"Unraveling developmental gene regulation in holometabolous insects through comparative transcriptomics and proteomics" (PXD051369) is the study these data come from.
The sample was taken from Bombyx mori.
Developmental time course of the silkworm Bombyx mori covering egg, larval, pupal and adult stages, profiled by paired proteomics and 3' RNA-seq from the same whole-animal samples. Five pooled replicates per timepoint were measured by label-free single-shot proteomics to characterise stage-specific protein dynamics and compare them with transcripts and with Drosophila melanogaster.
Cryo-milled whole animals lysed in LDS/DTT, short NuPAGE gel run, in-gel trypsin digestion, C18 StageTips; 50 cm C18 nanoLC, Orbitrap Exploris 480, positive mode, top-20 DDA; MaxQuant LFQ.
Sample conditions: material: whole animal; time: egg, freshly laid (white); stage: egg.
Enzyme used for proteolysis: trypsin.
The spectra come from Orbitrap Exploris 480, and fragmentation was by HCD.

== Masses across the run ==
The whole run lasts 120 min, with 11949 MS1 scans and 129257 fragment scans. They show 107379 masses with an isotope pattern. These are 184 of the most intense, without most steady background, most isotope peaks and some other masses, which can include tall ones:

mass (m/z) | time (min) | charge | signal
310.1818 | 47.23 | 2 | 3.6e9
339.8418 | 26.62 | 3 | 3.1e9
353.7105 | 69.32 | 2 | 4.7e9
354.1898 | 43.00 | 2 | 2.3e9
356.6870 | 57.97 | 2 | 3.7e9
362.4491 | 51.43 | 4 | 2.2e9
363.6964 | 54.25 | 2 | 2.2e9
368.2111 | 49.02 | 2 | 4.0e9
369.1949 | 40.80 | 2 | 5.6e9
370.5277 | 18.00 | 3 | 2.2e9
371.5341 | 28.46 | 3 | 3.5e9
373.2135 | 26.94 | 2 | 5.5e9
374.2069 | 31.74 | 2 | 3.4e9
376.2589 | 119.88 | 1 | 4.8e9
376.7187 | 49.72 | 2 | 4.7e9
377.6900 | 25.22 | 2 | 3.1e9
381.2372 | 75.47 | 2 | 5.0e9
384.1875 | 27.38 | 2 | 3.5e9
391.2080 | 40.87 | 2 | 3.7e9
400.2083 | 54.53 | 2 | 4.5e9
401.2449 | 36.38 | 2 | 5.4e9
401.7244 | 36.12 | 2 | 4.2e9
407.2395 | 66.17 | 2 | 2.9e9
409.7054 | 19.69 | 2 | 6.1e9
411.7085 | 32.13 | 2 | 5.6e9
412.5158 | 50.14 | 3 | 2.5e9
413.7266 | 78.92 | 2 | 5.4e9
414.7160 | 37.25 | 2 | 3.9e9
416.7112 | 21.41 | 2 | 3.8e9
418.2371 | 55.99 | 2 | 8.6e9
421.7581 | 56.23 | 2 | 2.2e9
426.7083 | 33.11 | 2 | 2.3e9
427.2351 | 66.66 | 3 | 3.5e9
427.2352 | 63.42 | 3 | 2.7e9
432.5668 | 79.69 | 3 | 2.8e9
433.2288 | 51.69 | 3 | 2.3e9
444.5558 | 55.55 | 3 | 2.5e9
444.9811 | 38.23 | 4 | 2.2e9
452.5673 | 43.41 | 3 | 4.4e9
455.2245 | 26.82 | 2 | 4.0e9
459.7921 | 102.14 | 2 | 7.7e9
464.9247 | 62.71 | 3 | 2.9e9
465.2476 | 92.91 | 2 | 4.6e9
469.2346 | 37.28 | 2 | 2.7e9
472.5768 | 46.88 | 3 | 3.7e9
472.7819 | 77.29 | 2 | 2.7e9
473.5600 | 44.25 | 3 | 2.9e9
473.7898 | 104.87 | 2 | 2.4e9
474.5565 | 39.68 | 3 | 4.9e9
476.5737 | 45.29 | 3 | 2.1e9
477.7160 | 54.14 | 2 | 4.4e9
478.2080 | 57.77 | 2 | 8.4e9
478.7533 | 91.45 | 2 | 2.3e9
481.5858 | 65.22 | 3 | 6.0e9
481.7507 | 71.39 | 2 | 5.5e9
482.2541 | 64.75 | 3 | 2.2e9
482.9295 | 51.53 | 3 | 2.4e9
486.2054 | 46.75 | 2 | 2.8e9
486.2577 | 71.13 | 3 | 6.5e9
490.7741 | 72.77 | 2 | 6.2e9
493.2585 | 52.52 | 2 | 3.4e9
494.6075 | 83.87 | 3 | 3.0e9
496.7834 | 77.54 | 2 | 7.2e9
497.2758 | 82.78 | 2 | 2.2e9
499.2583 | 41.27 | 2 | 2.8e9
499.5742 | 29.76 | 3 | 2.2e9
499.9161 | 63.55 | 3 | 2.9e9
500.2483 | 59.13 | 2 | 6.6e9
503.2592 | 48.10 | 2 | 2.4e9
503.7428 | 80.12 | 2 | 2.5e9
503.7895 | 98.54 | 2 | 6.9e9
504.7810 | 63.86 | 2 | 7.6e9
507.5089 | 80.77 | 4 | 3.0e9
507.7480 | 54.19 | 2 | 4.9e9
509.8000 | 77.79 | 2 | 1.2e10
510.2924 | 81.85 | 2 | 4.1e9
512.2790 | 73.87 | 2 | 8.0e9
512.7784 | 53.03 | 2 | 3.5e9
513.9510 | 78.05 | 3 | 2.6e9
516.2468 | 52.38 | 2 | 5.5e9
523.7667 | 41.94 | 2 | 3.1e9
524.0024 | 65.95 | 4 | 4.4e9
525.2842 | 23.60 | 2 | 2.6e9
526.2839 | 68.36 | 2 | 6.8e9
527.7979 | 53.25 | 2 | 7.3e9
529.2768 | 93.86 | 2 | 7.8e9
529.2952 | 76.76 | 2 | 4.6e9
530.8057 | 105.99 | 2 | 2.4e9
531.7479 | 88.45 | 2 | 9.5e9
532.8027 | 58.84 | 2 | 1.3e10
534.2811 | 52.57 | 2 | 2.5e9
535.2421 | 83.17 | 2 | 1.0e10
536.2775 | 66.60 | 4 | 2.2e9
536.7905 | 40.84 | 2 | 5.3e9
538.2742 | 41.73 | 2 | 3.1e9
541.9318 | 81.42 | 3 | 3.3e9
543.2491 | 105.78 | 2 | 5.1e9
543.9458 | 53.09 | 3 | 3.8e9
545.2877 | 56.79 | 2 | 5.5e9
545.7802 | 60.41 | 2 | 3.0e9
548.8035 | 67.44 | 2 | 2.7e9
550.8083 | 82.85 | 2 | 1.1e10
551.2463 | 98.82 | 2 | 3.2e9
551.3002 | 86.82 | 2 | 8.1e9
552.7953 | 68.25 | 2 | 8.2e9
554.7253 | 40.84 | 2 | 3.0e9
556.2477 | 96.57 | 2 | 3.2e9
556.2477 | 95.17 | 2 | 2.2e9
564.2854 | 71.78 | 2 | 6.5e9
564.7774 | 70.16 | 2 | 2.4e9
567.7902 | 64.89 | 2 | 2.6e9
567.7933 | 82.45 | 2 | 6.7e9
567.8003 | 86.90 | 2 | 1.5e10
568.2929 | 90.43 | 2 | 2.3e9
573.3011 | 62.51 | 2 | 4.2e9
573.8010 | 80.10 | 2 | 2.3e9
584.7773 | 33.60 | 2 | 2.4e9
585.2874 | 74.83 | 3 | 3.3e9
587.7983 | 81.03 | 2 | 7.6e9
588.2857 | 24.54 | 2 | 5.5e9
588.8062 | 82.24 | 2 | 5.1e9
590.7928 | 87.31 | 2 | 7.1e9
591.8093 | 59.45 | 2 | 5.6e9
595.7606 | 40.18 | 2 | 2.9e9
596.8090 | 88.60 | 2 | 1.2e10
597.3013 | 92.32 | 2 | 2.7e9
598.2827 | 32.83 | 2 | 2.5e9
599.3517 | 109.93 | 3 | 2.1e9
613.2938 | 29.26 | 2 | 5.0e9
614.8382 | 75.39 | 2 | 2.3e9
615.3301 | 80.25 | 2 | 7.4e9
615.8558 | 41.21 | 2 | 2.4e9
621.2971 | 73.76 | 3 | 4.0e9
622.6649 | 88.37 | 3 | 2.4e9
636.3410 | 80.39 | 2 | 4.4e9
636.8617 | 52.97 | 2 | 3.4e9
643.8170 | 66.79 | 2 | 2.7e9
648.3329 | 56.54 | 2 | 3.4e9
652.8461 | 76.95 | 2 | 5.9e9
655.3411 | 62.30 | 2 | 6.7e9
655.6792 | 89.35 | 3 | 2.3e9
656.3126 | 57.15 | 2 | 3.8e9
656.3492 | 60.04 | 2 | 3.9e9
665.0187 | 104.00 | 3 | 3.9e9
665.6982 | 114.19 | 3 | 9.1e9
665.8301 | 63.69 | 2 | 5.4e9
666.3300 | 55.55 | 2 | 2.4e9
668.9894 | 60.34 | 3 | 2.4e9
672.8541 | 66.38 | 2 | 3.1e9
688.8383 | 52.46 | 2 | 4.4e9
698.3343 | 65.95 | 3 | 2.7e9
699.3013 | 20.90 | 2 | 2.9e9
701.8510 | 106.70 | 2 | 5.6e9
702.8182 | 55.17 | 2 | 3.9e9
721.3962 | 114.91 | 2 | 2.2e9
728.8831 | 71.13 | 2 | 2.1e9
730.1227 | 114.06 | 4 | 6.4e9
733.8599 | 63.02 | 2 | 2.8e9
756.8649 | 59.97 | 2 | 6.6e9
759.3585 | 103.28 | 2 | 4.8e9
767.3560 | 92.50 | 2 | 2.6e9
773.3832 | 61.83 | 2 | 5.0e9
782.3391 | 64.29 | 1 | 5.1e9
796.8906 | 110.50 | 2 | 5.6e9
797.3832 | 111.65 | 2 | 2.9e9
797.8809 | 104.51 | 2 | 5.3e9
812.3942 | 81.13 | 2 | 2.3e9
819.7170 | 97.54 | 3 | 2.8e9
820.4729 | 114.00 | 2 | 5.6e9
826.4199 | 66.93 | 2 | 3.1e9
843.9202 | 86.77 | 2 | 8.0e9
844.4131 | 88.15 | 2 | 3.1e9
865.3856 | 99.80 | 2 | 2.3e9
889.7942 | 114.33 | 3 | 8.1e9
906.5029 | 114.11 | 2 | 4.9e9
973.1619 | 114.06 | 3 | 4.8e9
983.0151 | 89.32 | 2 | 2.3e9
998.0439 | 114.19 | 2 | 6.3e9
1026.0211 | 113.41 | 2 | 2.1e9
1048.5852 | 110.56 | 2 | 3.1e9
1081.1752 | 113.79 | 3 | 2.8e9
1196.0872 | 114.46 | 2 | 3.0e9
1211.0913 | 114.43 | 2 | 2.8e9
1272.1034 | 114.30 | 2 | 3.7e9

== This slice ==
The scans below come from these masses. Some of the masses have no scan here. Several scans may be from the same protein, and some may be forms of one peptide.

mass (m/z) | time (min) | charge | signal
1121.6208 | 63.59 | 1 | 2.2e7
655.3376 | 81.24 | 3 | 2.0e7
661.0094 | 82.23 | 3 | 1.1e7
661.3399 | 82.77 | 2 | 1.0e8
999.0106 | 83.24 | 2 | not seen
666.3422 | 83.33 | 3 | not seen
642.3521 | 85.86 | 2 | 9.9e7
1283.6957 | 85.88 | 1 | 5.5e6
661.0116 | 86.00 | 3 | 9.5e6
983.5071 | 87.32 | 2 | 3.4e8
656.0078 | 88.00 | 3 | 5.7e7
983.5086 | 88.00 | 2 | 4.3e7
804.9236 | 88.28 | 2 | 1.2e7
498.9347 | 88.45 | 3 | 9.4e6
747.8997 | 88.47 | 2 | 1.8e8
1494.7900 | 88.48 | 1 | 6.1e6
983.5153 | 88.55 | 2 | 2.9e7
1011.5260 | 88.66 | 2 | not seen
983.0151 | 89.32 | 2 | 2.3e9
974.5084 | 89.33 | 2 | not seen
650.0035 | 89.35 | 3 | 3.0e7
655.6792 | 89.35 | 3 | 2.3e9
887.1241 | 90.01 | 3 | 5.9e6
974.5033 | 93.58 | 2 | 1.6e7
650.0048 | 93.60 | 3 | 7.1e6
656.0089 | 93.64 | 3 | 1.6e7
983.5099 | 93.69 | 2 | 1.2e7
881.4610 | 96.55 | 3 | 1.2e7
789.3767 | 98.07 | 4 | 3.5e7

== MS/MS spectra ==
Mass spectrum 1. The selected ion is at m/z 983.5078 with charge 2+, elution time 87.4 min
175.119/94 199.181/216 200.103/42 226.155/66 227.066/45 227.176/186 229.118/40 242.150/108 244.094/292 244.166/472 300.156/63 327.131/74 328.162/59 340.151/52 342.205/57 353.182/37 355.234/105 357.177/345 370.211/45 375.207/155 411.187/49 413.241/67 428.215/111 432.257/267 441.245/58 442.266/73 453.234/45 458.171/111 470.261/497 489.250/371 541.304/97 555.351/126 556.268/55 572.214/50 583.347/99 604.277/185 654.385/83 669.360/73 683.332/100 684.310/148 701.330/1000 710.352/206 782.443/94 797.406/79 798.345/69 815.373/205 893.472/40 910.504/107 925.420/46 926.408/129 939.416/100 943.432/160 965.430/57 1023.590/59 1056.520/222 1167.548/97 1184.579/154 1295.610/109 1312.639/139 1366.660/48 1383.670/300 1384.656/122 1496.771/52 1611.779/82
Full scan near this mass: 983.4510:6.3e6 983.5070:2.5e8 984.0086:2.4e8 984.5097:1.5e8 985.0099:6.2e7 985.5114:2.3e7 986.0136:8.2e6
Assignment: ILQDIAQQLQNPN(deam)NMPK (moderate); ILQDIAQQLQNPNN(deam)MPK (very weak)
Annotated peaks (top candidate): y6 (701.330), b4 (470.261), y2 (244.166), y4 (489.250), internal LQD (357.177), y12 (1383.670), internal QD (244.094), y9 (1056.520), a2 (199.181), y7 (815.373), b2 (227.176), y5 (604.277), y8 (943.432), y3 (375.207), y10 (1184.579), y6-17 (684.310), y11 (1312.639), y8-17 (926.408), a5 (555.351), internal QDIA (428.215), internal PN(deam)NM (458.171), y11-17 (1295.610), internal LQ (242.150), b8 (910.504), b3 (355.234), b5 (583.347), y10-17 (1167.548), b7 (782.443), b6 (654.385), y14 (1611.779), internal NPN(deam) (327.131), a4 (442.266), y7-17 (798.345), y2-18 (226.155), internal DIA (300.156), internal AQQ (328.162), b9 (1023.590), internal IAQQ (441.245), y13 (1496.771), y12-17 (1366.660), internal QQL (370.211), b4-17 (453.234), internal AQ (200.103), internal DI (229.118), b8-17 (893.472)

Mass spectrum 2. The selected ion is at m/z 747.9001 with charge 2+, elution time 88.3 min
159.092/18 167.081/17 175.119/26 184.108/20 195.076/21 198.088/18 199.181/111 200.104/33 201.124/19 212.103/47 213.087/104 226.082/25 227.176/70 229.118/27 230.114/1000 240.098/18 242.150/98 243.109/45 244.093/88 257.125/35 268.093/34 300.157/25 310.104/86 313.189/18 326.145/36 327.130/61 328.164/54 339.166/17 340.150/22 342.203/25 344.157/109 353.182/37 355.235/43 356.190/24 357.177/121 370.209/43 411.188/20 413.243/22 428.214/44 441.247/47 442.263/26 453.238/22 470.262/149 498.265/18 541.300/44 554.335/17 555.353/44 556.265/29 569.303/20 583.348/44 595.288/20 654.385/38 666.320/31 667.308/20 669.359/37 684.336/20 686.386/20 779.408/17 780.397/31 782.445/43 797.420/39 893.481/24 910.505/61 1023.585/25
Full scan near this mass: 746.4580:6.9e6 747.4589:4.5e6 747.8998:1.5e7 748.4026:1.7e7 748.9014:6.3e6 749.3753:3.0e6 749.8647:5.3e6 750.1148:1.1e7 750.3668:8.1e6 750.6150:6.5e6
Assignment: ILQDIAQQLQNPN (very strong)
Annotated peaks: y2 (230.114), b4 (470.262), internal LQD (357.177), a2 (199.181), y3 (344.157), y2-17 (213.087), internal LQ (242.150), internal QD (244.093), b2 (227.176), y3-17 (327.130), b8 (910.505), internal AQQ (328.164), y2-18 (212.103), internal IAQQ (441.247), internal QN (243.109), a5 (555.353), b5 (583.348), internal QDIA (428.214), b7 (782.445), b3 (355.235), internal QQL (370.209), b6 (654.385), y3-18 (326.145), internal QQ (257.125), internal AQ (200.104), internal DI (229.118), internal DIA (300.157), b9 (1023.585), b8-17 (893.481), b4-17 (453.238), internal DI-28 (201.124), internal IAQ (313.189), internal QQLQ (498.265)

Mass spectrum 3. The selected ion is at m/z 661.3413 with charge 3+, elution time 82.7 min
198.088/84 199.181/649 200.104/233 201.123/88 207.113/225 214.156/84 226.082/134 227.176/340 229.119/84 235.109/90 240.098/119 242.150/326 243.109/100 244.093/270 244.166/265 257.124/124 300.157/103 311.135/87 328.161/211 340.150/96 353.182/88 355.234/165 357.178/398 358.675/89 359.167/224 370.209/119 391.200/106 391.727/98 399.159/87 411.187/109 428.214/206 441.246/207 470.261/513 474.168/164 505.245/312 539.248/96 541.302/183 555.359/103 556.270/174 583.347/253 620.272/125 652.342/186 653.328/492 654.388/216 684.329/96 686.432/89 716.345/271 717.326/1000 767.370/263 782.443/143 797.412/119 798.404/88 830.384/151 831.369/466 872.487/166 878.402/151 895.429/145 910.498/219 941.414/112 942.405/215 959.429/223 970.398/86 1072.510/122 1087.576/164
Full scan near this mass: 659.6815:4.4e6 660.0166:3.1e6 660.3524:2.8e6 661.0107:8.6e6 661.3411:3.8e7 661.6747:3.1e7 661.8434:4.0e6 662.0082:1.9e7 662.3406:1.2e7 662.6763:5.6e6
Compared with scan 2, this peptide measures about 487.22 Da heavier. The peaks in common include scan 2's b2, b3, b4, b5, b6, b7 and b8. Shifted by that mass: scan 2's y2 to 717.326 (y6 here), y3 to 831.369 (y7 here).
Assignment: ILQDIAQQLQNPN(deam)NM(ox)PK (strong); ILQDIAQQLQNPNN(deam)M(ox)PK (very weak)
Annotated peaks (top candidate): y6 (717.326), a2 (199.181), b4 (470.261), y6-64 (653.328), y7 (831.369), internal LQD (357.178), b2 (227.176), internal LQ (242.150), y4 (505.245), internal QD (244.093), y2 (244.166), y7-64 (767.370), b5 (583.347), internal AQ (200.104), y6^2+ (359.167), y8 (959.429), b8 (910.498), b6 (654.388), y8-17 (942.405), internal AQQ (328.161), y4-64 (441.246), internal QDIA (428.214), y5-64 (556.270), b3 (355.234), internal PN(deam)NM(ox) (474.168), y8-64 (895.429), b7 (782.443), y5 (620.272), internal QQ (257.124), y9 (1072.510), internal QQL (370.209), y3 (391.200), internal DIA (300.157), internal QN (243.109), internal DI-28 (201.123), internal LQ-28 (214.156), internal DI (229.119)

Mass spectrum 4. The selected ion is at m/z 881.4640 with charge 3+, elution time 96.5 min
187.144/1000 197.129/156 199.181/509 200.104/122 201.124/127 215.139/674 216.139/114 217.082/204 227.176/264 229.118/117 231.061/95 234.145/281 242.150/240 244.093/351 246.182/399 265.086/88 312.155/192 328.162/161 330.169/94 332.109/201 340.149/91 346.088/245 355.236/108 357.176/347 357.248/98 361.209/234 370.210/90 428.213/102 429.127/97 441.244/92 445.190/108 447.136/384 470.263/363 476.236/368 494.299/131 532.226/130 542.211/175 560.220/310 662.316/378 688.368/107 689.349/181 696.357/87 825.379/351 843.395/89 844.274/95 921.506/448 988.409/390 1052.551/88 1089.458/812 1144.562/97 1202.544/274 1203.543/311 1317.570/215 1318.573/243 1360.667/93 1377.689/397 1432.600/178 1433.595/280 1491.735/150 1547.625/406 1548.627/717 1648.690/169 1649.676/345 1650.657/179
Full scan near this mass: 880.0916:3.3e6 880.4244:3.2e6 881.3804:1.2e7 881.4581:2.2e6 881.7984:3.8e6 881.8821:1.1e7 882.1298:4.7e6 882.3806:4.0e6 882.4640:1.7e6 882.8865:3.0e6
Relative to scan 2, this peptide measures about 1147.58 Da heavier. The peaks in common include that scan's b2, b3 and b4. Moved by the same mass: that scan's y2 to 1377.689 (y12 here), y3 to 1491.735 (y13 here).
Assignment: ILQDIAQQLQNPNNMPKSDFLSK (strong)
Annotated peaks: a2 (199.181), y8 (921.506), y12 (1377.689), b4 (470.263), internal LQD (357.176), y2 (234.145), b2 (227.176), y12^2+ (689.349), internal AQQ (328.162), y13 (1491.735), y4 (494.299), b3 (355.236), internal PKSDFL (688.368), internal QDIA (428.213), y20^2+ (1144.562), y12-17 (1360.667), internal IAQQ (441.244), internal QQL (370.210), y9 (1052.551), y6 (696.357)

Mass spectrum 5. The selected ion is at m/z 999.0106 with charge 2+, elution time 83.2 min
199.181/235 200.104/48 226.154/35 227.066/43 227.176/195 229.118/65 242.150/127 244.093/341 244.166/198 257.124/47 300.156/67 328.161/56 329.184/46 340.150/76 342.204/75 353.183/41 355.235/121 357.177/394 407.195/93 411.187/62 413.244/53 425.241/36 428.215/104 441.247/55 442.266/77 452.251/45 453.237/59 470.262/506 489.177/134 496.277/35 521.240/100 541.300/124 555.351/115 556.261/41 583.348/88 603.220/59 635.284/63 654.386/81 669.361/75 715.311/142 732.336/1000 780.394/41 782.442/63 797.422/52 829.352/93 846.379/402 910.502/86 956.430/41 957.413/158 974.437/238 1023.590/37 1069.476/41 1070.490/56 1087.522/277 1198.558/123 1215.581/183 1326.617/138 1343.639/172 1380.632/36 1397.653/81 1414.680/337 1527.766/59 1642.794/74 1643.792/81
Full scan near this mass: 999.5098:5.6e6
Against scan 2, the neutral mass is about 502.22 Da heavier. The peaks in common include that scan's b2, b3, b4, b5, b6, b7, b8 and b9. Shifted by that mass: scan 2's y2 to 732.336 (y6 here), y3 to 846.379 (y7 here).
Assignment: ILQDIAQQLQNPNNM(diox)PK (strong)
Annotated peaks: y6 (732.336), b4 (470.262), y7 (846.379), internal LQD (357.177), internal QD (244.093), y12 (1414.680), y9 (1087.522), y8 (974.437), a2 (199.181), y2 (244.166), b2 (227.176), y10 (1215.581), y11 (1343.639), y8-17 (957.413), y6-17 (715.311), y11-17 (1326.617), internal PNNM(diox) (489.177), internal LQ (242.150), y10-17 (1198.558), b3 (355.235), a5 (555.351), internal QDIA (428.215), y4 (521.240), y7-17 (829.352), y3 (407.195), b5 (583.348), b8 (910.502), b6 (654.386), y14 M+1 (1643.792), y12-17 (1397.653), a4 (442.266), y14 (1642.794), internal DIA (300.156), internal DI (229.118), y5 (635.284), b7 (782.442), b4-17 (453.237), y13 (1527.766), internal AQQ (328.161), y9-17 (1070.490), internal IAQQ (441.247), internal AQ (200.104), internal QQ (257.124), b4-18 (452.251), b9 (1023.590), y2-18 (226.154)

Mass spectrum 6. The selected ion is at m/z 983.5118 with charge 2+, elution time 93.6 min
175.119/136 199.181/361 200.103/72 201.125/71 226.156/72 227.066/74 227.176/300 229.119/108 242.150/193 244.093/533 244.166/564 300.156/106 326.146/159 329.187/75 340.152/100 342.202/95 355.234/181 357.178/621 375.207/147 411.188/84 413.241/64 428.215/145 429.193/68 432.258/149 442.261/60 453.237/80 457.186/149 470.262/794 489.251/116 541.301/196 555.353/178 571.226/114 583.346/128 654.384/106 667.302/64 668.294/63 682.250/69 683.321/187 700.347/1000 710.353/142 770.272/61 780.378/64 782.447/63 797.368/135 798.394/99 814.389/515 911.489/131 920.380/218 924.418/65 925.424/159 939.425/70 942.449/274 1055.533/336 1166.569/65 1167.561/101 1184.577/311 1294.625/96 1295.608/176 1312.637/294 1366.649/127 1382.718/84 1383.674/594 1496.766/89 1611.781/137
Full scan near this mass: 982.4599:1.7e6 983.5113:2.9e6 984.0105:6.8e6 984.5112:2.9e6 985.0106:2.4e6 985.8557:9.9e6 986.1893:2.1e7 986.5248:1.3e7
Against scan 3, the neutral mass is about 15.99 Da lighter. The peaks in common include that scan's b2, b3, b4, b5, b6, b7 and y2. Moved by the same mass: that scan's y3 to 375.207, y4 to 489.251.
Assignment: ILQDIAQQ(deam)LQNPNNMPK (very strong)
Annotated peaks: y6 (700.347), b4 (470.262), internal LQD (357.178), y12 (1383.674), y2 (244.166), internal QD (244.093), y7 (814.389), a2 (199.181), y9 (1055.533), y10 (1184.577), b2 (227.176), y11 (1312.637), y8 (942.449), internal LQ (242.150), y6-17 (683.321), b3 (355.234), a5 (555.353), y11-17 (1295.608), y8-17 (925.424), internal NPN (326.146), internal PNNM (457.186), y3 (375.207), internal QDIA (428.215), y14 (1611.781), y7-17 (797.368), b8 (911.489), b5 (583.346), y12-17 (1366.649), y4 (489.251), internal DI (229.119), internal DIA (300.156), b6 (654.384), y13 (1496.766), b4-17 (453.237), y2-18 (226.156), internal AQ (200.103), internal DI-28 (201.125), b7 (782.447)

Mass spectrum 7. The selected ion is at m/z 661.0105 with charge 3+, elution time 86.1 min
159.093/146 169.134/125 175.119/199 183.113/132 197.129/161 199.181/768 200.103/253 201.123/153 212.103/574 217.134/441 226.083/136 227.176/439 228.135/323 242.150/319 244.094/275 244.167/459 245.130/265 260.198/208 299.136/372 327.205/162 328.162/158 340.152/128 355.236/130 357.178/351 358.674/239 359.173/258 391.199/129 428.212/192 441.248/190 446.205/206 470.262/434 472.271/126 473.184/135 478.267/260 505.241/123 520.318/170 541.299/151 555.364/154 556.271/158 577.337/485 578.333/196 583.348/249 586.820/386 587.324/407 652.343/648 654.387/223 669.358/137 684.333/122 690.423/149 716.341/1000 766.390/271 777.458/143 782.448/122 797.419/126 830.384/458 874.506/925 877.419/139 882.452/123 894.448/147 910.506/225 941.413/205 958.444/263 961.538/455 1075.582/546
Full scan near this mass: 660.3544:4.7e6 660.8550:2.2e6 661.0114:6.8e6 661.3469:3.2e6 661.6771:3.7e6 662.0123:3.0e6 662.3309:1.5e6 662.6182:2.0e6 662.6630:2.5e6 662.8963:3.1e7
Against scan 3, this peptide measures about 0.99 Da lighter. Shared peaks include scan 3's b4, b5, b6, b7, b8, y2, y3 and y4. Shifted by that mass, divided by the ion's charge: scan 3's y6 to 716.341, y6^2+ to 358.674, y7 to 830.384, y8 to 958.444.
Assignment: ILQDIAQQLQNPNNM(ox)PK (very strong)
Annotated peaks: y6 (716.341), a2 (199.181), y6-64 (652.343), y2 (244.167), y7 (830.384), b2 (227.176), b4 (470.262), internal LQD (357.178), y7-64 (766.390), y8 (958.444), b5 (583.348), y6^2+ (358.674), b8 (910.506), b6 (654.387), y8-17 (941.413), internal QDIA (428.212), y4-64 (441.248), y3-64 (327.205), internal AQQ (328.162), y8-64 (894.448), internal PNNM(ox) (473.184), b3 (355.236), y3 (391.199), y4 (505.241), b7 (782.448)
Probable co-eluting peptide: FPNSPSIGPYLK, 2+, precursor 660.36. Ions: b2 (245.130), y2 (260.198), b3 (359.173), b4 (446.205), y4 (520.318), y5 (577.337), y6 (690.423), y7 (777.458), y8 (874.506), y9 (961.538), y10 (1075.582)

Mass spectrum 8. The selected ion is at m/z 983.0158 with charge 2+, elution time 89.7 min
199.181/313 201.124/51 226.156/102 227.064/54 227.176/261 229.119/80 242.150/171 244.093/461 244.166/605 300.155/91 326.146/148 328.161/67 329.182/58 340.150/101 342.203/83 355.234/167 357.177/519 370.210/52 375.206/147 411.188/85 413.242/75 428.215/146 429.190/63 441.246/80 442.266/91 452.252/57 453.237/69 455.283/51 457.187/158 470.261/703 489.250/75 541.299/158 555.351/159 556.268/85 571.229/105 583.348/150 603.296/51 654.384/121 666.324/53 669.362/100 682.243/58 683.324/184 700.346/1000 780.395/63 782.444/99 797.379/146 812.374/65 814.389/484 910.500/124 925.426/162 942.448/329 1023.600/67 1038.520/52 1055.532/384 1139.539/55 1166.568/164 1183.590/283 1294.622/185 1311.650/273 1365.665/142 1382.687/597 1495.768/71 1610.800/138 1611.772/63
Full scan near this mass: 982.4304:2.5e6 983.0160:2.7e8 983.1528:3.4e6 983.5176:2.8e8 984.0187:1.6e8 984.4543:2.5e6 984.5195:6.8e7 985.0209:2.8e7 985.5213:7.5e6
Compared with scan 6, the neutral mass is about 0.99 Da lighter. Recurring here: that scan's b7, y2, y3, y4, y6, y7, y8 and y9. Shifted by that mass: scan 6's b8 to 910.500, y10 to 1183.590, y11 to 1311.650, y12 to 1382.687, y13 to 1495.768.
Assignment: ILQDIAQQLQNPNNMPK (very strong)
Annotated peaks: y6 (700.346), b4 (470.261), y2 (244.166), y12 (1382.687), internal LQD (357.177), y7 (814.389), internal QD (244.093), y9 (1055.532), y8 (942.448), a2 (199.181), y10 (1183.590), y11 (1311.650), b2 (227.176), y11-17 (1294.622), y6-17 (683.324), internal LQ (242.150), b3 (355.234), y10-17 (1166.568), y8-17 (925.426), a5 (555.351), internal PNNM (457.187), b5 (583.348), internal NPN (326.146), y3 (375.206), internal QDIA (428.215), y12-17 (1365.665), y14 (1610.800), b8 (910.500), b6 (654.384), y2-18 (226.156), b7 (782.444), internal DIA (300.155), a4 (442.266), internal DI (229.119), internal IAQQ (441.246), y4 (489.250), y13 (1495.768), b4-17 (453.237), internal AQQ (328.161), b4-18 (452.252), internal QQL (370.210), y5 (603.296), internal DI-28 (201.124)

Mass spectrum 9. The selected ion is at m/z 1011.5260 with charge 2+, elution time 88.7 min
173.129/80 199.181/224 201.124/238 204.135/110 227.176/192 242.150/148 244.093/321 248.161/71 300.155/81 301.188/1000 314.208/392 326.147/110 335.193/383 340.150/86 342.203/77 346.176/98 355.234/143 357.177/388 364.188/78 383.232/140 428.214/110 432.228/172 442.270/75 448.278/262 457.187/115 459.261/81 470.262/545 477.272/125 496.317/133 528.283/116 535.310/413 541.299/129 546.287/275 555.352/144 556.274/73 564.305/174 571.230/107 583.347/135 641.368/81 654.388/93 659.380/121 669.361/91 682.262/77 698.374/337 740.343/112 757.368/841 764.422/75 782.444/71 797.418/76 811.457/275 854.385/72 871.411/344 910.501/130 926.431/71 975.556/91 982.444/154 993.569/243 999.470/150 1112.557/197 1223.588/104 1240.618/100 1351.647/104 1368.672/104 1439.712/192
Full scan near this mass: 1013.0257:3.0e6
Assignment: no reliable match

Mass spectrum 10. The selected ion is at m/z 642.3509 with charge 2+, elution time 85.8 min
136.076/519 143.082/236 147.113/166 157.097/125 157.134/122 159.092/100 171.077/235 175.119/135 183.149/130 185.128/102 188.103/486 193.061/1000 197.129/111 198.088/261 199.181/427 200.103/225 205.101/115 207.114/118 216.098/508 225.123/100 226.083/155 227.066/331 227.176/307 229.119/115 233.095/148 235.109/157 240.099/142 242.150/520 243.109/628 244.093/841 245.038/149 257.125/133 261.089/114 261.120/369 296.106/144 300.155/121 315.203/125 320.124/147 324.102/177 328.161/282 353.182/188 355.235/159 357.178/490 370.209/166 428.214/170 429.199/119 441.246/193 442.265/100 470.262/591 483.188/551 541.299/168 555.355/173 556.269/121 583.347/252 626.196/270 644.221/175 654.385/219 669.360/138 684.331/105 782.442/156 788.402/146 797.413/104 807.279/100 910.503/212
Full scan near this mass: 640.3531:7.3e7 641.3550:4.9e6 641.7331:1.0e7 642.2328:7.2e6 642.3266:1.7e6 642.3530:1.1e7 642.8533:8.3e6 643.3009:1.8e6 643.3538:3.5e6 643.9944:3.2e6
Compared with scan 2, the neutral mass is about 211.10 Da lighter. The peaks in common include scan 2's b2, b3, b4, b5, b6, b7 and b8.
Assignment: ILQDIAQQLQN (very strong)
Annotated peaks: y2-17 (244.093), y2-18 (243.109), b4 (470.262), y3-17 (357.178), a2 (199.181), y2 (261.120), b2 (227.176), internal AQQ (328.161), b5 (583.347), b6 (654.385), b8 (910.503), internal IAQQ (441.246), a5 (555.355), internal QDIA (428.214), internal QQL (370.209), b3 (355.235), b7 (782.442), internal DIA (300.155), y6-17 (684.331), y7-17 (797.413), a4 (442.265)

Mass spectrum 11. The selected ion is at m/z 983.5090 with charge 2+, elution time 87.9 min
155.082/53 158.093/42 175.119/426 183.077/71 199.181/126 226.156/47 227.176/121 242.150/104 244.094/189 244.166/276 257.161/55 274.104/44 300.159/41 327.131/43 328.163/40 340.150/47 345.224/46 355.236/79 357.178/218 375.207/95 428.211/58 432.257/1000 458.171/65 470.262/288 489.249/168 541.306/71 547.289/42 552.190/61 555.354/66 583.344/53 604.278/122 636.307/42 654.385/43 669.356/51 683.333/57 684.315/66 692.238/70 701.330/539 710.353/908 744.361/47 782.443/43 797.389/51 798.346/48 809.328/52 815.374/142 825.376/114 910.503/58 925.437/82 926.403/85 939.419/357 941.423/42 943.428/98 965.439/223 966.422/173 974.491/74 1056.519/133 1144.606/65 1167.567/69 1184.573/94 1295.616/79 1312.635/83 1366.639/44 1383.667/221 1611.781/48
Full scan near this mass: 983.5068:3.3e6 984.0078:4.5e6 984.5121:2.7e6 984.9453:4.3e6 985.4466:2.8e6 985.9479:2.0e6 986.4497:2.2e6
The same precursor as scan 6, but 6 min earlier. A modification may sit on another residue here, which would move the fragments between the two sites. The peaks in common include that scan's b7, y2, y3, y4, y10, y11, y12 and y14.
Assignment: ILQDIAQQLQNPN(deam)NMPK (strong)
Annotated peaks: y6 (701.330), b4 (470.262), y2 (244.166), y12 (1383.667), internal LQD (357.178), y4 (489.249), y7 (815.374), y9 (1056.519), a2 (199.181), y5 (604.278), b2 (227.176), y8 (943.428), y3 (375.207), y10 (1184.573), y8-17 (926.403), y11 (1312.635), b3 (355.236), y11-17 (1295.616), a5 (555.354), internal PN(deam)NM (458.171), b8 (910.503), b5 (583.344), y14-18^2+ (797.389), y7-17 (798.346), y14 (1611.781), y2-18 (226.156), y12-17 (1366.639), b7 (782.443), b6 (654.385), internal NPN(deam) (327.131), internal DIA (300.159), internal AQQ (328.163)

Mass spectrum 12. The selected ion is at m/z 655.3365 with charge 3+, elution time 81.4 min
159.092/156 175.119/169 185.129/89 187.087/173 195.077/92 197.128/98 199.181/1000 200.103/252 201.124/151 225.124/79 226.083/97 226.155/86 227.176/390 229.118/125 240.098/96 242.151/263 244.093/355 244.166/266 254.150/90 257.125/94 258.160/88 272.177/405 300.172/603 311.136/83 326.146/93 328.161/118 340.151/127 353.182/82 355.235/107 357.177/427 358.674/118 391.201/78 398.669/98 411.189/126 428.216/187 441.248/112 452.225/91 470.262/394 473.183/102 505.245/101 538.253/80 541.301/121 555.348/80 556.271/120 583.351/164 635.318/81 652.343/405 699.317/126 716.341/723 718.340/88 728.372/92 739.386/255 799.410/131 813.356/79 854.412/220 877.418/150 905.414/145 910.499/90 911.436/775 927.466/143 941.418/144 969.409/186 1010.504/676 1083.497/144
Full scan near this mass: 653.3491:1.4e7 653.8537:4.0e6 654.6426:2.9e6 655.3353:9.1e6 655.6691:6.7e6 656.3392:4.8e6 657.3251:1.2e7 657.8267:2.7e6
Compared with scan 7, the neutral mass is about 17.02 Da lighter. The peaks in common include that scan's b4, b5, b8, y2, y3, y4, y6 and y6^2+. Shifted by that mass: that scan's y7 to 813.356, y8 to 941.418.
Assignment: ILQDIAQQLQN(-nh3)PNNM(ox)PK (weak); ILQDIAQQLQ(-nh3)NPNNM(ox)PK (very weak)
Annotated peaks (top candidate): a2 (199.181), y6 (716.341), internal LQD (357.177), y6-64 (652.343), b4 (470.262), b2 (227.176), y2 (244.166), internal QDIA (428.216), b5 (583.351), y8-64 (877.418), y8 (941.418), y6-17 (699.317), internal AQQ (328.161), y6^2+ (358.674), y4-64 (441.248), b3 (355.235), internal PNNM(ox) (473.183), y4 (505.245), y7-17^2+ (398.669), internal PNN (326.146), b8 (910.499), y2-18 (226.155), a5 (555.348), y7 (813.356), y3 (391.201)

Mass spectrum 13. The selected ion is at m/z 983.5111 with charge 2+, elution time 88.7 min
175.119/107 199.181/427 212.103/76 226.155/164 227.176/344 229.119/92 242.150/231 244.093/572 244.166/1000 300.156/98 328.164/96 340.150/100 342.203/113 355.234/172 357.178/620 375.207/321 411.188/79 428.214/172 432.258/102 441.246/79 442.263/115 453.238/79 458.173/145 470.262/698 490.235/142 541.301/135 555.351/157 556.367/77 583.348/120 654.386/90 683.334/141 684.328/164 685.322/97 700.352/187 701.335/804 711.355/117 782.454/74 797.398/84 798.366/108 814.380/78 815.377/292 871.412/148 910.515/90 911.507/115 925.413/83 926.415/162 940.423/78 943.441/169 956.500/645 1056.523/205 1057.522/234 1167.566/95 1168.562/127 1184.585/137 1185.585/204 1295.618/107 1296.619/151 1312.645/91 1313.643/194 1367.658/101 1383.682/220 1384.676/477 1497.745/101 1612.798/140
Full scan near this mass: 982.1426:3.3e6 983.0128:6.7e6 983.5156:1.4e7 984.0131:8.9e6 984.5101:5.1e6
The same precursor as scan 6, but 5 min earlier. A modification may sit on another residue here, which would move the fragments between the two sites. Recurring here: scan 6's b5, b6, b7, y2, y3, y10, y11 and y12.
Assignment: ILQDIAQQLQNPNN(deam)MPK (strong)
Annotated peaks: y2 (244.166), y6 (701.335), b4 (470.262), internal LQD (357.178), internal QD (244.093), a2 (199.181), b2 (227.176), y3 (375.207), y7 (815.377), y9 M+1 (1057.522), internal LQ (242.150), y12 (1383.682), y9 (1056.523), internal QDIA (428.214), b3 (355.234), y8 (943.441), y2-18 (226.155), y8-17 (926.415), a5 (555.351), y11-17 M+1 (1296.619), internal PNN(deam)M (458.173), y4 (490.235), y10 (1184.585), y10-17 M+1 (1168.562), b5 (583.348), y7-17 (798.366), y11-17 (1295.618), internal DIA (300.156), internal AQQ (328.164), y10-17 (1167.566), internal DI (229.119), y11 (1312.645), b6 (654.386), b8 (910.515), y14-18^2+ (797.398), b4-17 (453.238), internal IAQQ (441.246), internal NP (212.103), b7 (782.454)

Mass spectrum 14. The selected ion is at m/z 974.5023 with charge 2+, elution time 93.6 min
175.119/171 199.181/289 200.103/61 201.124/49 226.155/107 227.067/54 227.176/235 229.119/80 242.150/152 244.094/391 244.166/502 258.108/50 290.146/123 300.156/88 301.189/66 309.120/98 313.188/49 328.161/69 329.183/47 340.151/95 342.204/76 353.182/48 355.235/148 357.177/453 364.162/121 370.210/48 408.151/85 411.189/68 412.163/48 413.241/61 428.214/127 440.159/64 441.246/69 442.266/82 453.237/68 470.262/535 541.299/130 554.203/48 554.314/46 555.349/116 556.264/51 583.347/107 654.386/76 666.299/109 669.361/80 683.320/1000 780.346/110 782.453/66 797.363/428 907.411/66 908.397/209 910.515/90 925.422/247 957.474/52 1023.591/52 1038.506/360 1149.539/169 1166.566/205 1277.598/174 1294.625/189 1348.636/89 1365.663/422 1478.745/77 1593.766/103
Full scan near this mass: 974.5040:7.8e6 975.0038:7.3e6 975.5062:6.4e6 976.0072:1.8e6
Assignment: ILQDIAQQLQNPN(-nh3)NMPK (very weak); ILQDIAQQLQNPNN(-nh3)MPK (very weak)
Annotated peaks (top candidate): y6 (683.320), b4 (470.262), y2 (244.166), internal LQD (357.177), y7 (797.363), y12 (1365.663), internal QD (244.094), y9 (1038.506), a2 (199.181), y8 (925.422), b2 (227.176), y8-17 (908.397), y10 (1166.566), y11 (1294.625), y11-17 (1277.598), y10-17 (1149.539), internal LQ (242.150), b3 (355.235), internal QDIA (428.214), a5 (555.349), y6-17 (666.299), y2-18 (226.155), b5 (583.347), y14 (1593.766), internal NPN(-nh3) (309.120), y12-17 (1348.636), internal DIA (300.156), a4 (442.266), internal DI (229.119), y13 (1478.745), b6 (654.386), internal AQQ (328.161), internal IAQQ (441.246), b4-17 (453.237), internal PN(-nh3)NM (440.159), internal AQ (200.103), b9 (1023.591), internal IAQ (313.188), internal DI-28 (201.124), internal QQL (370.210)

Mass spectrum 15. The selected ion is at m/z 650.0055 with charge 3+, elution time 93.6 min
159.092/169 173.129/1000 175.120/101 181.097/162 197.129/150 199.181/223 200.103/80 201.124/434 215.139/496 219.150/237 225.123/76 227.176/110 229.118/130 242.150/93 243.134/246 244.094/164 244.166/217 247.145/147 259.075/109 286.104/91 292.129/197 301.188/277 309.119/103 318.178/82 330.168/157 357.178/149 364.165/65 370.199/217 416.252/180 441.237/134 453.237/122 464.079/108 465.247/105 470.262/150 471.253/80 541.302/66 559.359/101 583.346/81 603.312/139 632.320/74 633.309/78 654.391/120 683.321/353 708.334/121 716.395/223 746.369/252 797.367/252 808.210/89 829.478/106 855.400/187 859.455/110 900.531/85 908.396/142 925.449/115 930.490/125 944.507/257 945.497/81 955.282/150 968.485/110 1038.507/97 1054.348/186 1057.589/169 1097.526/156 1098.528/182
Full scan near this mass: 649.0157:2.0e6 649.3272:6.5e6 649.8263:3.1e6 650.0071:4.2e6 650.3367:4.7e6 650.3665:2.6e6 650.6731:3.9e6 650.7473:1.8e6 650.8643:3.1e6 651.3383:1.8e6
Assignment: ILQDIAQQLQNPN(-nh3)NMPK (very weak); ILQDIAQQLQNPNN(-nh3)MPK (very weak)
Annotated peaks (top candidate): y6 (683.321), y7 (797.367), a2 (199.181), y2 (244.166), b4 (470.262), y8-17 (908.396), b4-17 (453.237), b2 (227.176), y9 (1038.507), b5 (583.346)

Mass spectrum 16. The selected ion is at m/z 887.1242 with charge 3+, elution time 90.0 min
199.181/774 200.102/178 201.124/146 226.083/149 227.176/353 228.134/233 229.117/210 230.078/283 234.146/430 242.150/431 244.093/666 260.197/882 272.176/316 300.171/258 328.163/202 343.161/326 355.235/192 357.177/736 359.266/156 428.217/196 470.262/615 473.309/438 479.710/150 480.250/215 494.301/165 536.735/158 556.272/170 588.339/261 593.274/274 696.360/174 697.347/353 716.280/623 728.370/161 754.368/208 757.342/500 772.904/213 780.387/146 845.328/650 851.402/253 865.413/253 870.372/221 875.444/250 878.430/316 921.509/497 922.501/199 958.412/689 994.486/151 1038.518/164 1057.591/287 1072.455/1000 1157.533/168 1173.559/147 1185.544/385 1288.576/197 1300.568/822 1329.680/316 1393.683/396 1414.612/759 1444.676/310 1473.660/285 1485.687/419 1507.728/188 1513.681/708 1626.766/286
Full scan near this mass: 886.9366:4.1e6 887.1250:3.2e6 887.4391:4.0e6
Assignment: ILQDIAQQLQNPNNM(ox)PKSDFLSK at M+1 (strong)
Annotated peaks: a2 (199.181), internal LQD (357.177), b4 (470.262), y8 (921.509), y2 (234.146), y12 (1393.683), y12^2+ (697.347), b2 (227.176), p^2+ (1329.680), y13^2+ (754.368), internal AQQ (328.163), internal QDIA (428.217), b3 (355.235), y13 (1507.728), y6 (696.360), y4 (494.301), y18^2+ (1038.518), y17-17^2+ (994.486)

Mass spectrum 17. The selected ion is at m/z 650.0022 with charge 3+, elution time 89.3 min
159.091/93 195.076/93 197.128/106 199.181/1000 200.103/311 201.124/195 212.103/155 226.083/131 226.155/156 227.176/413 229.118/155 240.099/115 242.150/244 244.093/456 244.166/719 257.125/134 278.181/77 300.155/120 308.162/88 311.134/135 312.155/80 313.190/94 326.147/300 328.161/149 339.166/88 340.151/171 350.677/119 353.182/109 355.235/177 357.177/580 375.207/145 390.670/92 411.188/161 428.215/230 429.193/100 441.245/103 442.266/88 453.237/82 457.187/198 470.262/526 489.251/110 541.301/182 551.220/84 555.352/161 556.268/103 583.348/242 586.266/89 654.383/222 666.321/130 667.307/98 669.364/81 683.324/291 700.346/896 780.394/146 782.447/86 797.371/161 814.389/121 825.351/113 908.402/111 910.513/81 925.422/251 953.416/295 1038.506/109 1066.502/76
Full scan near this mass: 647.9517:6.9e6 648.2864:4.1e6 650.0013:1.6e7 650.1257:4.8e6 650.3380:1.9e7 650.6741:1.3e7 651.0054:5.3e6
Compared with scan 8, the neutral mass is about 17.03 Da lighter. The peaks in common include that scan's b5, b6, b7, y2, y3, y4, y6 and y7. Moved by the same mass: that scan's y8 to 925.422, y9 to 1038.506.
Assignment: ILQDIAQQLQ(-nh3)NPNNMPK (moderate); ILQDIAQQLQN(-nh3)PNNMPK (very weak)
Annotated peaks (top candidate): a2 (199.181), y6 (700.346), y2 (244.166), internal LQD (357.177), b4 (470.262), internal QD (244.093), b2 (227.176), internal AQ (200.103), internal NPN (326.147), y8 (925.422), internal LQ (242.150), b5 (583.348), internal QDIA (428.215), b6 (654.383), internal PNNM (457.187), internal DI-28 (201.124), b3 (355.235), a5 (555.352), y2-18 (226.155), internal NP (212.103), internal DI (229.118), internal AQQ (328.161), y3 (375.207), internal QQ (257.125), internal Q(-nh3)N (226.083), y7 (814.389), internal DIA (300.155), y6^2+ (350.677), y8-17 (908.402), y4 (489.251), internal QLQ(-nh3) (353.182), y9 (1038.506), internal IAQQ (441.245), internal IAQ (313.190), y5-17 (586.266), a4 (442.266), internal LQ(-nh3)N (339.166), b7 (782.447), b4-17 (453.237)

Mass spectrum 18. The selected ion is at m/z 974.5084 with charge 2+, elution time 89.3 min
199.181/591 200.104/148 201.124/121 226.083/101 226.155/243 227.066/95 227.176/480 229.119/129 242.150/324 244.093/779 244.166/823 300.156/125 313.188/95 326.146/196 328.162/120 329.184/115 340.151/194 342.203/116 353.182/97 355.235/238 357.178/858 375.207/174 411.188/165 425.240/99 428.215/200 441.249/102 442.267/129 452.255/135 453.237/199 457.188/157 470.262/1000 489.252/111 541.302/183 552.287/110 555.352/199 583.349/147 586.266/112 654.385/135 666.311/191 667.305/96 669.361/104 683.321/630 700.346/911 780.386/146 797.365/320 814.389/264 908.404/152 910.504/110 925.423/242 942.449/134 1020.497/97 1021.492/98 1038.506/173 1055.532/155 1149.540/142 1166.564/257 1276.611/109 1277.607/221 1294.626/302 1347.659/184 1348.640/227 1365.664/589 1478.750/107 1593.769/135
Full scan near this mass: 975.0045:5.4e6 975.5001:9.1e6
Assignment: not identified

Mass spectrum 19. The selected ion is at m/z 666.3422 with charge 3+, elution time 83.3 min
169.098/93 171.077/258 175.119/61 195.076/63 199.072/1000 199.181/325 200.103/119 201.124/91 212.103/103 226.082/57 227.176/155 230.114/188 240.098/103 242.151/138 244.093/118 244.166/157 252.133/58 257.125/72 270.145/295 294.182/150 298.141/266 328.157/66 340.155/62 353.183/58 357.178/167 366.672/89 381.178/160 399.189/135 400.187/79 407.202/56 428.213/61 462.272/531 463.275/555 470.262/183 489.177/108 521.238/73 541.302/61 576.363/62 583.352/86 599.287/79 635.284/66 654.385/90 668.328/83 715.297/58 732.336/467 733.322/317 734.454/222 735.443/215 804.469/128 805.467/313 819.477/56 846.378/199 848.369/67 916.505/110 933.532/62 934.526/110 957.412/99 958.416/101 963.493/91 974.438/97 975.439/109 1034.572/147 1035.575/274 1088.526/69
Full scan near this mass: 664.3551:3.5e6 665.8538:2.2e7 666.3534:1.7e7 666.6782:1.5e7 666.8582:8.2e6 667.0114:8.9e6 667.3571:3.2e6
Same neutral mass as scan 5, in a different charge state and at about the same time. Shared peaks include that scan's b6, y2, y3, y4, y5, y6, y7 and y8.
Assignment: ILQDIAQQLQNPNNM(diox)PK (strong)
Annotated peaks: y6 (732.336), a2 (199.181), y7 (846.378), b4 (470.262), internal LQD (357.178), y2 (244.166), b2 (227.176), y8 M+1 (975.439), internal PNNM(diox) (489.177), y8-17 M+1 (958.416), y8-17 (957.412), y8 (974.438), b6 (654.385), y6^2+ (366.672), b5 (583.352), y4 (521.238), y5 (635.284), internal QDIA (428.213), y3 (407.202)

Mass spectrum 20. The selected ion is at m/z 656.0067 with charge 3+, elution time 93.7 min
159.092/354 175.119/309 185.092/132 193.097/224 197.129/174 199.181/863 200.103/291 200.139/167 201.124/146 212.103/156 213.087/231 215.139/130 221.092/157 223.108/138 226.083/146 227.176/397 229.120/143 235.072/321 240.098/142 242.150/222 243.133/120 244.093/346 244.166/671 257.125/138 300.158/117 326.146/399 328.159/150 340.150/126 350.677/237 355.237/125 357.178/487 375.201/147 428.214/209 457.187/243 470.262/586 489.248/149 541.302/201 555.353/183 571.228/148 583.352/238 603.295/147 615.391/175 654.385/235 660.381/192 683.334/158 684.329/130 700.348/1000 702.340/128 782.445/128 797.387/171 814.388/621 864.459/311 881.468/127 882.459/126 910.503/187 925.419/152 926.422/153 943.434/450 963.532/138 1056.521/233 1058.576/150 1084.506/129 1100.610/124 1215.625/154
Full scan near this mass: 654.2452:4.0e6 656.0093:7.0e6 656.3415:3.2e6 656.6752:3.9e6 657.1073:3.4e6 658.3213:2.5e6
Same neutral mass as scan 11, in a different charge state, but 6 min later. A modification may sit on another residue here, which would move the fragments between the two sites. Shared peaks include that scan's b5, b6, b7, b8, y2, y4, y8 and y9.
Assignment: ILQDIAQQLQ(deam)NPNNMPK (strong); ILQDIAQQLQN(deam)PNNMPK (very weak)
Annotated peaks (top candidate): y6 (700.348), a2 (199.181), y2 (244.166), y7 (814.388), b4 (470.262), internal LQD (357.178), y8 (943.434), internal NPN (326.146), b2 (227.176), internal QD (244.093), internal AQ (200.103), internal PNNM (457.187), b5 (583.352), y6^2+ (350.677), b6 (654.385), y9 (1056.521), internal LQ (242.150), internal QDIA (428.214), b8 (910.503), a5 (555.353), y14-18^2+ (797.387), internal NP (212.103), y4 (489.248), y5 (603.295), internal DI-28 (201.124), internal DI (229.120), internal QQ (257.125), internal LQ(deam)-28 (215.139), b7 (782.445), b3 (355.237), internal LQ(deam) (243.133), internal DIA (300.158)

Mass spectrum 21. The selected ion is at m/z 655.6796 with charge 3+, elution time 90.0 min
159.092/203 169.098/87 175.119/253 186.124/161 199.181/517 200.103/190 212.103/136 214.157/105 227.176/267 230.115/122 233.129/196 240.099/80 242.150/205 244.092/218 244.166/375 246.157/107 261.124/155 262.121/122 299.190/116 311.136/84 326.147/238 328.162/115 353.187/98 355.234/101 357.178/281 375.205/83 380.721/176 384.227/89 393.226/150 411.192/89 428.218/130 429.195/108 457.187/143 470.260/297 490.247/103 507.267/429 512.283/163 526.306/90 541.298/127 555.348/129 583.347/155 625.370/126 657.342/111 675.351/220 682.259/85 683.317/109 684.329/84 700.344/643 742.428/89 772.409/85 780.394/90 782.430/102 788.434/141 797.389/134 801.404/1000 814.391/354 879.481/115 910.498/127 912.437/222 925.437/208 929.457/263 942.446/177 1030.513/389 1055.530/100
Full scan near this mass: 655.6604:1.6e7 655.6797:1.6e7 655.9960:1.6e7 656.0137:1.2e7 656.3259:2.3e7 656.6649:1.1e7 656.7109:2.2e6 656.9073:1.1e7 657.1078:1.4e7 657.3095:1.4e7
The same neutral mass as scan 8, at another charge and at about the same time. The peaks in common include that scan's b7, b8, y2, y3, y6, y7, y8 and y9.
Assignment: ILQDIAQQLQNPNNMPK (very strong)
Annotated peaks: y6 (700.344), a2 (199.181), y2 (244.166), y7 (814.391), b4 (470.260), internal LQD (357.178), b2 (227.176), internal NPN (326.147), y8 (942.446), b5 (583.347), internal PNNM (457.187), y14-17^2+ (797.389), a5 (555.348), b8 (910.498), internal AQQ (328.162), y6-17 (683.317), b7 (782.430), b3 (355.234), y9 (1055.530), y3 (375.205)

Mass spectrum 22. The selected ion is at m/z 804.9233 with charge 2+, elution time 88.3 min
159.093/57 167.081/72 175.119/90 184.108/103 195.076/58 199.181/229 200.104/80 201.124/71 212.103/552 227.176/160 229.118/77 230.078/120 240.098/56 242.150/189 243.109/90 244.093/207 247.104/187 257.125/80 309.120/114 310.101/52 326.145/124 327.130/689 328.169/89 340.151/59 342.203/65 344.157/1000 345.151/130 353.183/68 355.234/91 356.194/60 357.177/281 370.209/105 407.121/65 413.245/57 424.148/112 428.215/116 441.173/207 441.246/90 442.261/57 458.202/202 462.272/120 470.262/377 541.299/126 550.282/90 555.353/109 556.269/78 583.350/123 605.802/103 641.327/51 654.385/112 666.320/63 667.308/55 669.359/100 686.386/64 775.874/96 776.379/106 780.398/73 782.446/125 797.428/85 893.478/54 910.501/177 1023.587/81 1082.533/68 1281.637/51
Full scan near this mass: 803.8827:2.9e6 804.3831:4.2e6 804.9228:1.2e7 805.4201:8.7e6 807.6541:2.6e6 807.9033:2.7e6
Compared with scan 2, the neutral mass is about 114.05 Da heavier. Shared peaks include scan 2's b2, b3, b4, b5, b6, b7, b8 and b9. Shifted by that mass: that scan's y2 to 344.157 (y3 here), y3 to 458.202 (y4 here).
Assignment: ILQDIAQQLQNPNN (very strong)
Annotated peaks: y3 (344.157), y3-17 (327.130), internal NP (212.103), b4 (470.262), internal LQD (357.177), a2 (199.181), internal QD (244.093), y4-17 (441.173), y4 (458.202), internal LQ (242.150), y2 (247.104), b8 (910.501), b2 (227.176), b7 (782.446), y3-18 (326.145), b5 (583.350), y2-17 (230.078), internal QDIA (428.215), b6 (654.385), a5 (555.353), internal QQL (370.209), internal NP-28 (184.108), b3 (355.234), internal QN (243.109), internal IAQQ (441.246), b9 (1023.587), internal QQ (257.125), internal AQ (200.104), internal DI (229.118), internal DI-28 (201.124), internal LQN (356.194), b8-17 (893.478)

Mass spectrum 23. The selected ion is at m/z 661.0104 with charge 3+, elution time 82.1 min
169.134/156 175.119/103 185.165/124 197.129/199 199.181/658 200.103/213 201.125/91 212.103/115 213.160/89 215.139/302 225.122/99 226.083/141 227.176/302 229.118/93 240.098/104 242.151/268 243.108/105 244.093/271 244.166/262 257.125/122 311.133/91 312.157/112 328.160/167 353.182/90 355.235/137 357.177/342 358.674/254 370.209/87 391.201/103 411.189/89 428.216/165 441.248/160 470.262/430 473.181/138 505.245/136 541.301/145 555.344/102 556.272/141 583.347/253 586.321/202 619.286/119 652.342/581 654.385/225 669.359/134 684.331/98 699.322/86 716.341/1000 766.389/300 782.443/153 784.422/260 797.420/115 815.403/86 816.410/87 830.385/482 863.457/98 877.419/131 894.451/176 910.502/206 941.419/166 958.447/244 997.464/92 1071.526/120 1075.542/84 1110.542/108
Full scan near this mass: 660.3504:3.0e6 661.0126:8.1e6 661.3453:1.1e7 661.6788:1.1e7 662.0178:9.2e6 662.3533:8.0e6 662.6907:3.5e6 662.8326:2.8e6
Same precursor as scan 7, but 4 min earlier. Recurring here: scan 7's b8, y2, y3, y4, y6, y6^2+, y7 and y8.
Assignment: ILQDIAQQLQNPNNM(ox)PK (very strong)
Annotated peaks: y6 (716.341), a2 (199.181), y6-64 (652.342), y7 (830.385), b4 (470.262), internal LQD (357.177), b2 (227.176), y7-64 (766.389), internal QD (244.093), internal LQ (242.151), y2 (244.166), y6^2+ (358.674), b5 (583.347), y8 (958.447), b6 (654.385), internal AQ (200.103), b8 (910.502), y8-64 (894.451), internal AQQ (328.160), y8-17 (941.419), internal QDIA (428.216), y4-64 (441.248), b7 (782.443), internal PNNM(ox) (473.181), b3 (355.235), y4 (505.245), internal QQ (257.125), y9 (1071.526), y5 (619.286), internal NP (212.103), internal QN (243.108), y3 (391.201), internal DI (229.118), internal DI-28 (201.125), internal QQL (370.209)

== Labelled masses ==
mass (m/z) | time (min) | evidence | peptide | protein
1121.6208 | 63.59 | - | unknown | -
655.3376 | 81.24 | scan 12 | ILQDIAQQLQN(-nh3)PNNM(ox)PK (uncertain) | VG, if the peptide is right
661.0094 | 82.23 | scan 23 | ILQDIAQQLQNPNNM(ox)PK | VG
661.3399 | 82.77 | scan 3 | ILQDIAQQLQNPN(deam)NM(ox)PK (site uncertain) | VG
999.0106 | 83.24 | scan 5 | ILQDIAQQLQNPNNM(diox)PK | VG
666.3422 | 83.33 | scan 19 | ILQDIAQQLQNPNNM(diox)PK | VG
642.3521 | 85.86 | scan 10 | ILQDIAQQLQN | VG
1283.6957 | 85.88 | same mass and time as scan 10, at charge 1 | ILQDIAQQLQN | VG
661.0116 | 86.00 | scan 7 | ILQDIAQQLQNPNNM(ox)PK | VG
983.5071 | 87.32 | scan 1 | ILQDIAQQLQNPN(deam)NMPK (site uncertain) | VG
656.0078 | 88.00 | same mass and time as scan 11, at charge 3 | ILQDIAQQLQNPN(deam)NMPK | VG
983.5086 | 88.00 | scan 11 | ILQDIAQQLQNPN(deam)NMPK | VG
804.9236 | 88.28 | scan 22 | ILQDIAQQLQNPNN | VG
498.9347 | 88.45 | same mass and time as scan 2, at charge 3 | ILQDIAQQLQNPN | VG
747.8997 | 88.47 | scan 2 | ILQDIAQQLQNPN | VG
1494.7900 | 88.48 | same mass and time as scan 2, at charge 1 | ILQDIAQQLQNPN | VG
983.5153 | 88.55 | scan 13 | ILQDIAQQLQNPNN(deam)MPK | VG
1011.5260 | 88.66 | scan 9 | unknown | -
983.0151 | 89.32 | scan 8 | ILQDIAQQLQNPNNMPK | VG
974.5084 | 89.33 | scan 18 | unknown | -
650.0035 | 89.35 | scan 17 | ILQDIAQQLQ(-nh3)NPNNMPK (uncertain) | VG, if the peptide is right
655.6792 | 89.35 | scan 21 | ILQDIAQQLQNPNNMPK | VG
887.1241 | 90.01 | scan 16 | ILQDIAQQLQNPNNM(ox)PKSDFLSK at M+1 | VG
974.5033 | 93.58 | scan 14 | ILQDIAQQLQNPN(-nh3)NMPK (only a guess) | VG, if the peptide is right
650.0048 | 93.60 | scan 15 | ILQDIAQQLQNPN(-nh3)NMPK (only a guess) | VG, if the peptide is right
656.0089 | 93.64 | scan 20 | ILQDIAQQLQ(deam)NPNNMPK (site uncertain) | VG
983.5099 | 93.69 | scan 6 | ILQDIAQQ(deam)LQNPNNMPK | VG
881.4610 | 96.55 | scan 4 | ILQDIAQQLQNPNNMPKSDFLSK | VG
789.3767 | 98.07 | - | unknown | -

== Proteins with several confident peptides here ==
- Scans 1, 2, 3, 4, 5, 6, 7, 8, 10, 11, 13, 16, 19, 20, 21, 22 and 23: 5 peptides of Vitellogenin (VG, Q27309). These scans cover residues 438-460 of its 1782 residues. Scans 12, 14, 15 and 17 may belong here too.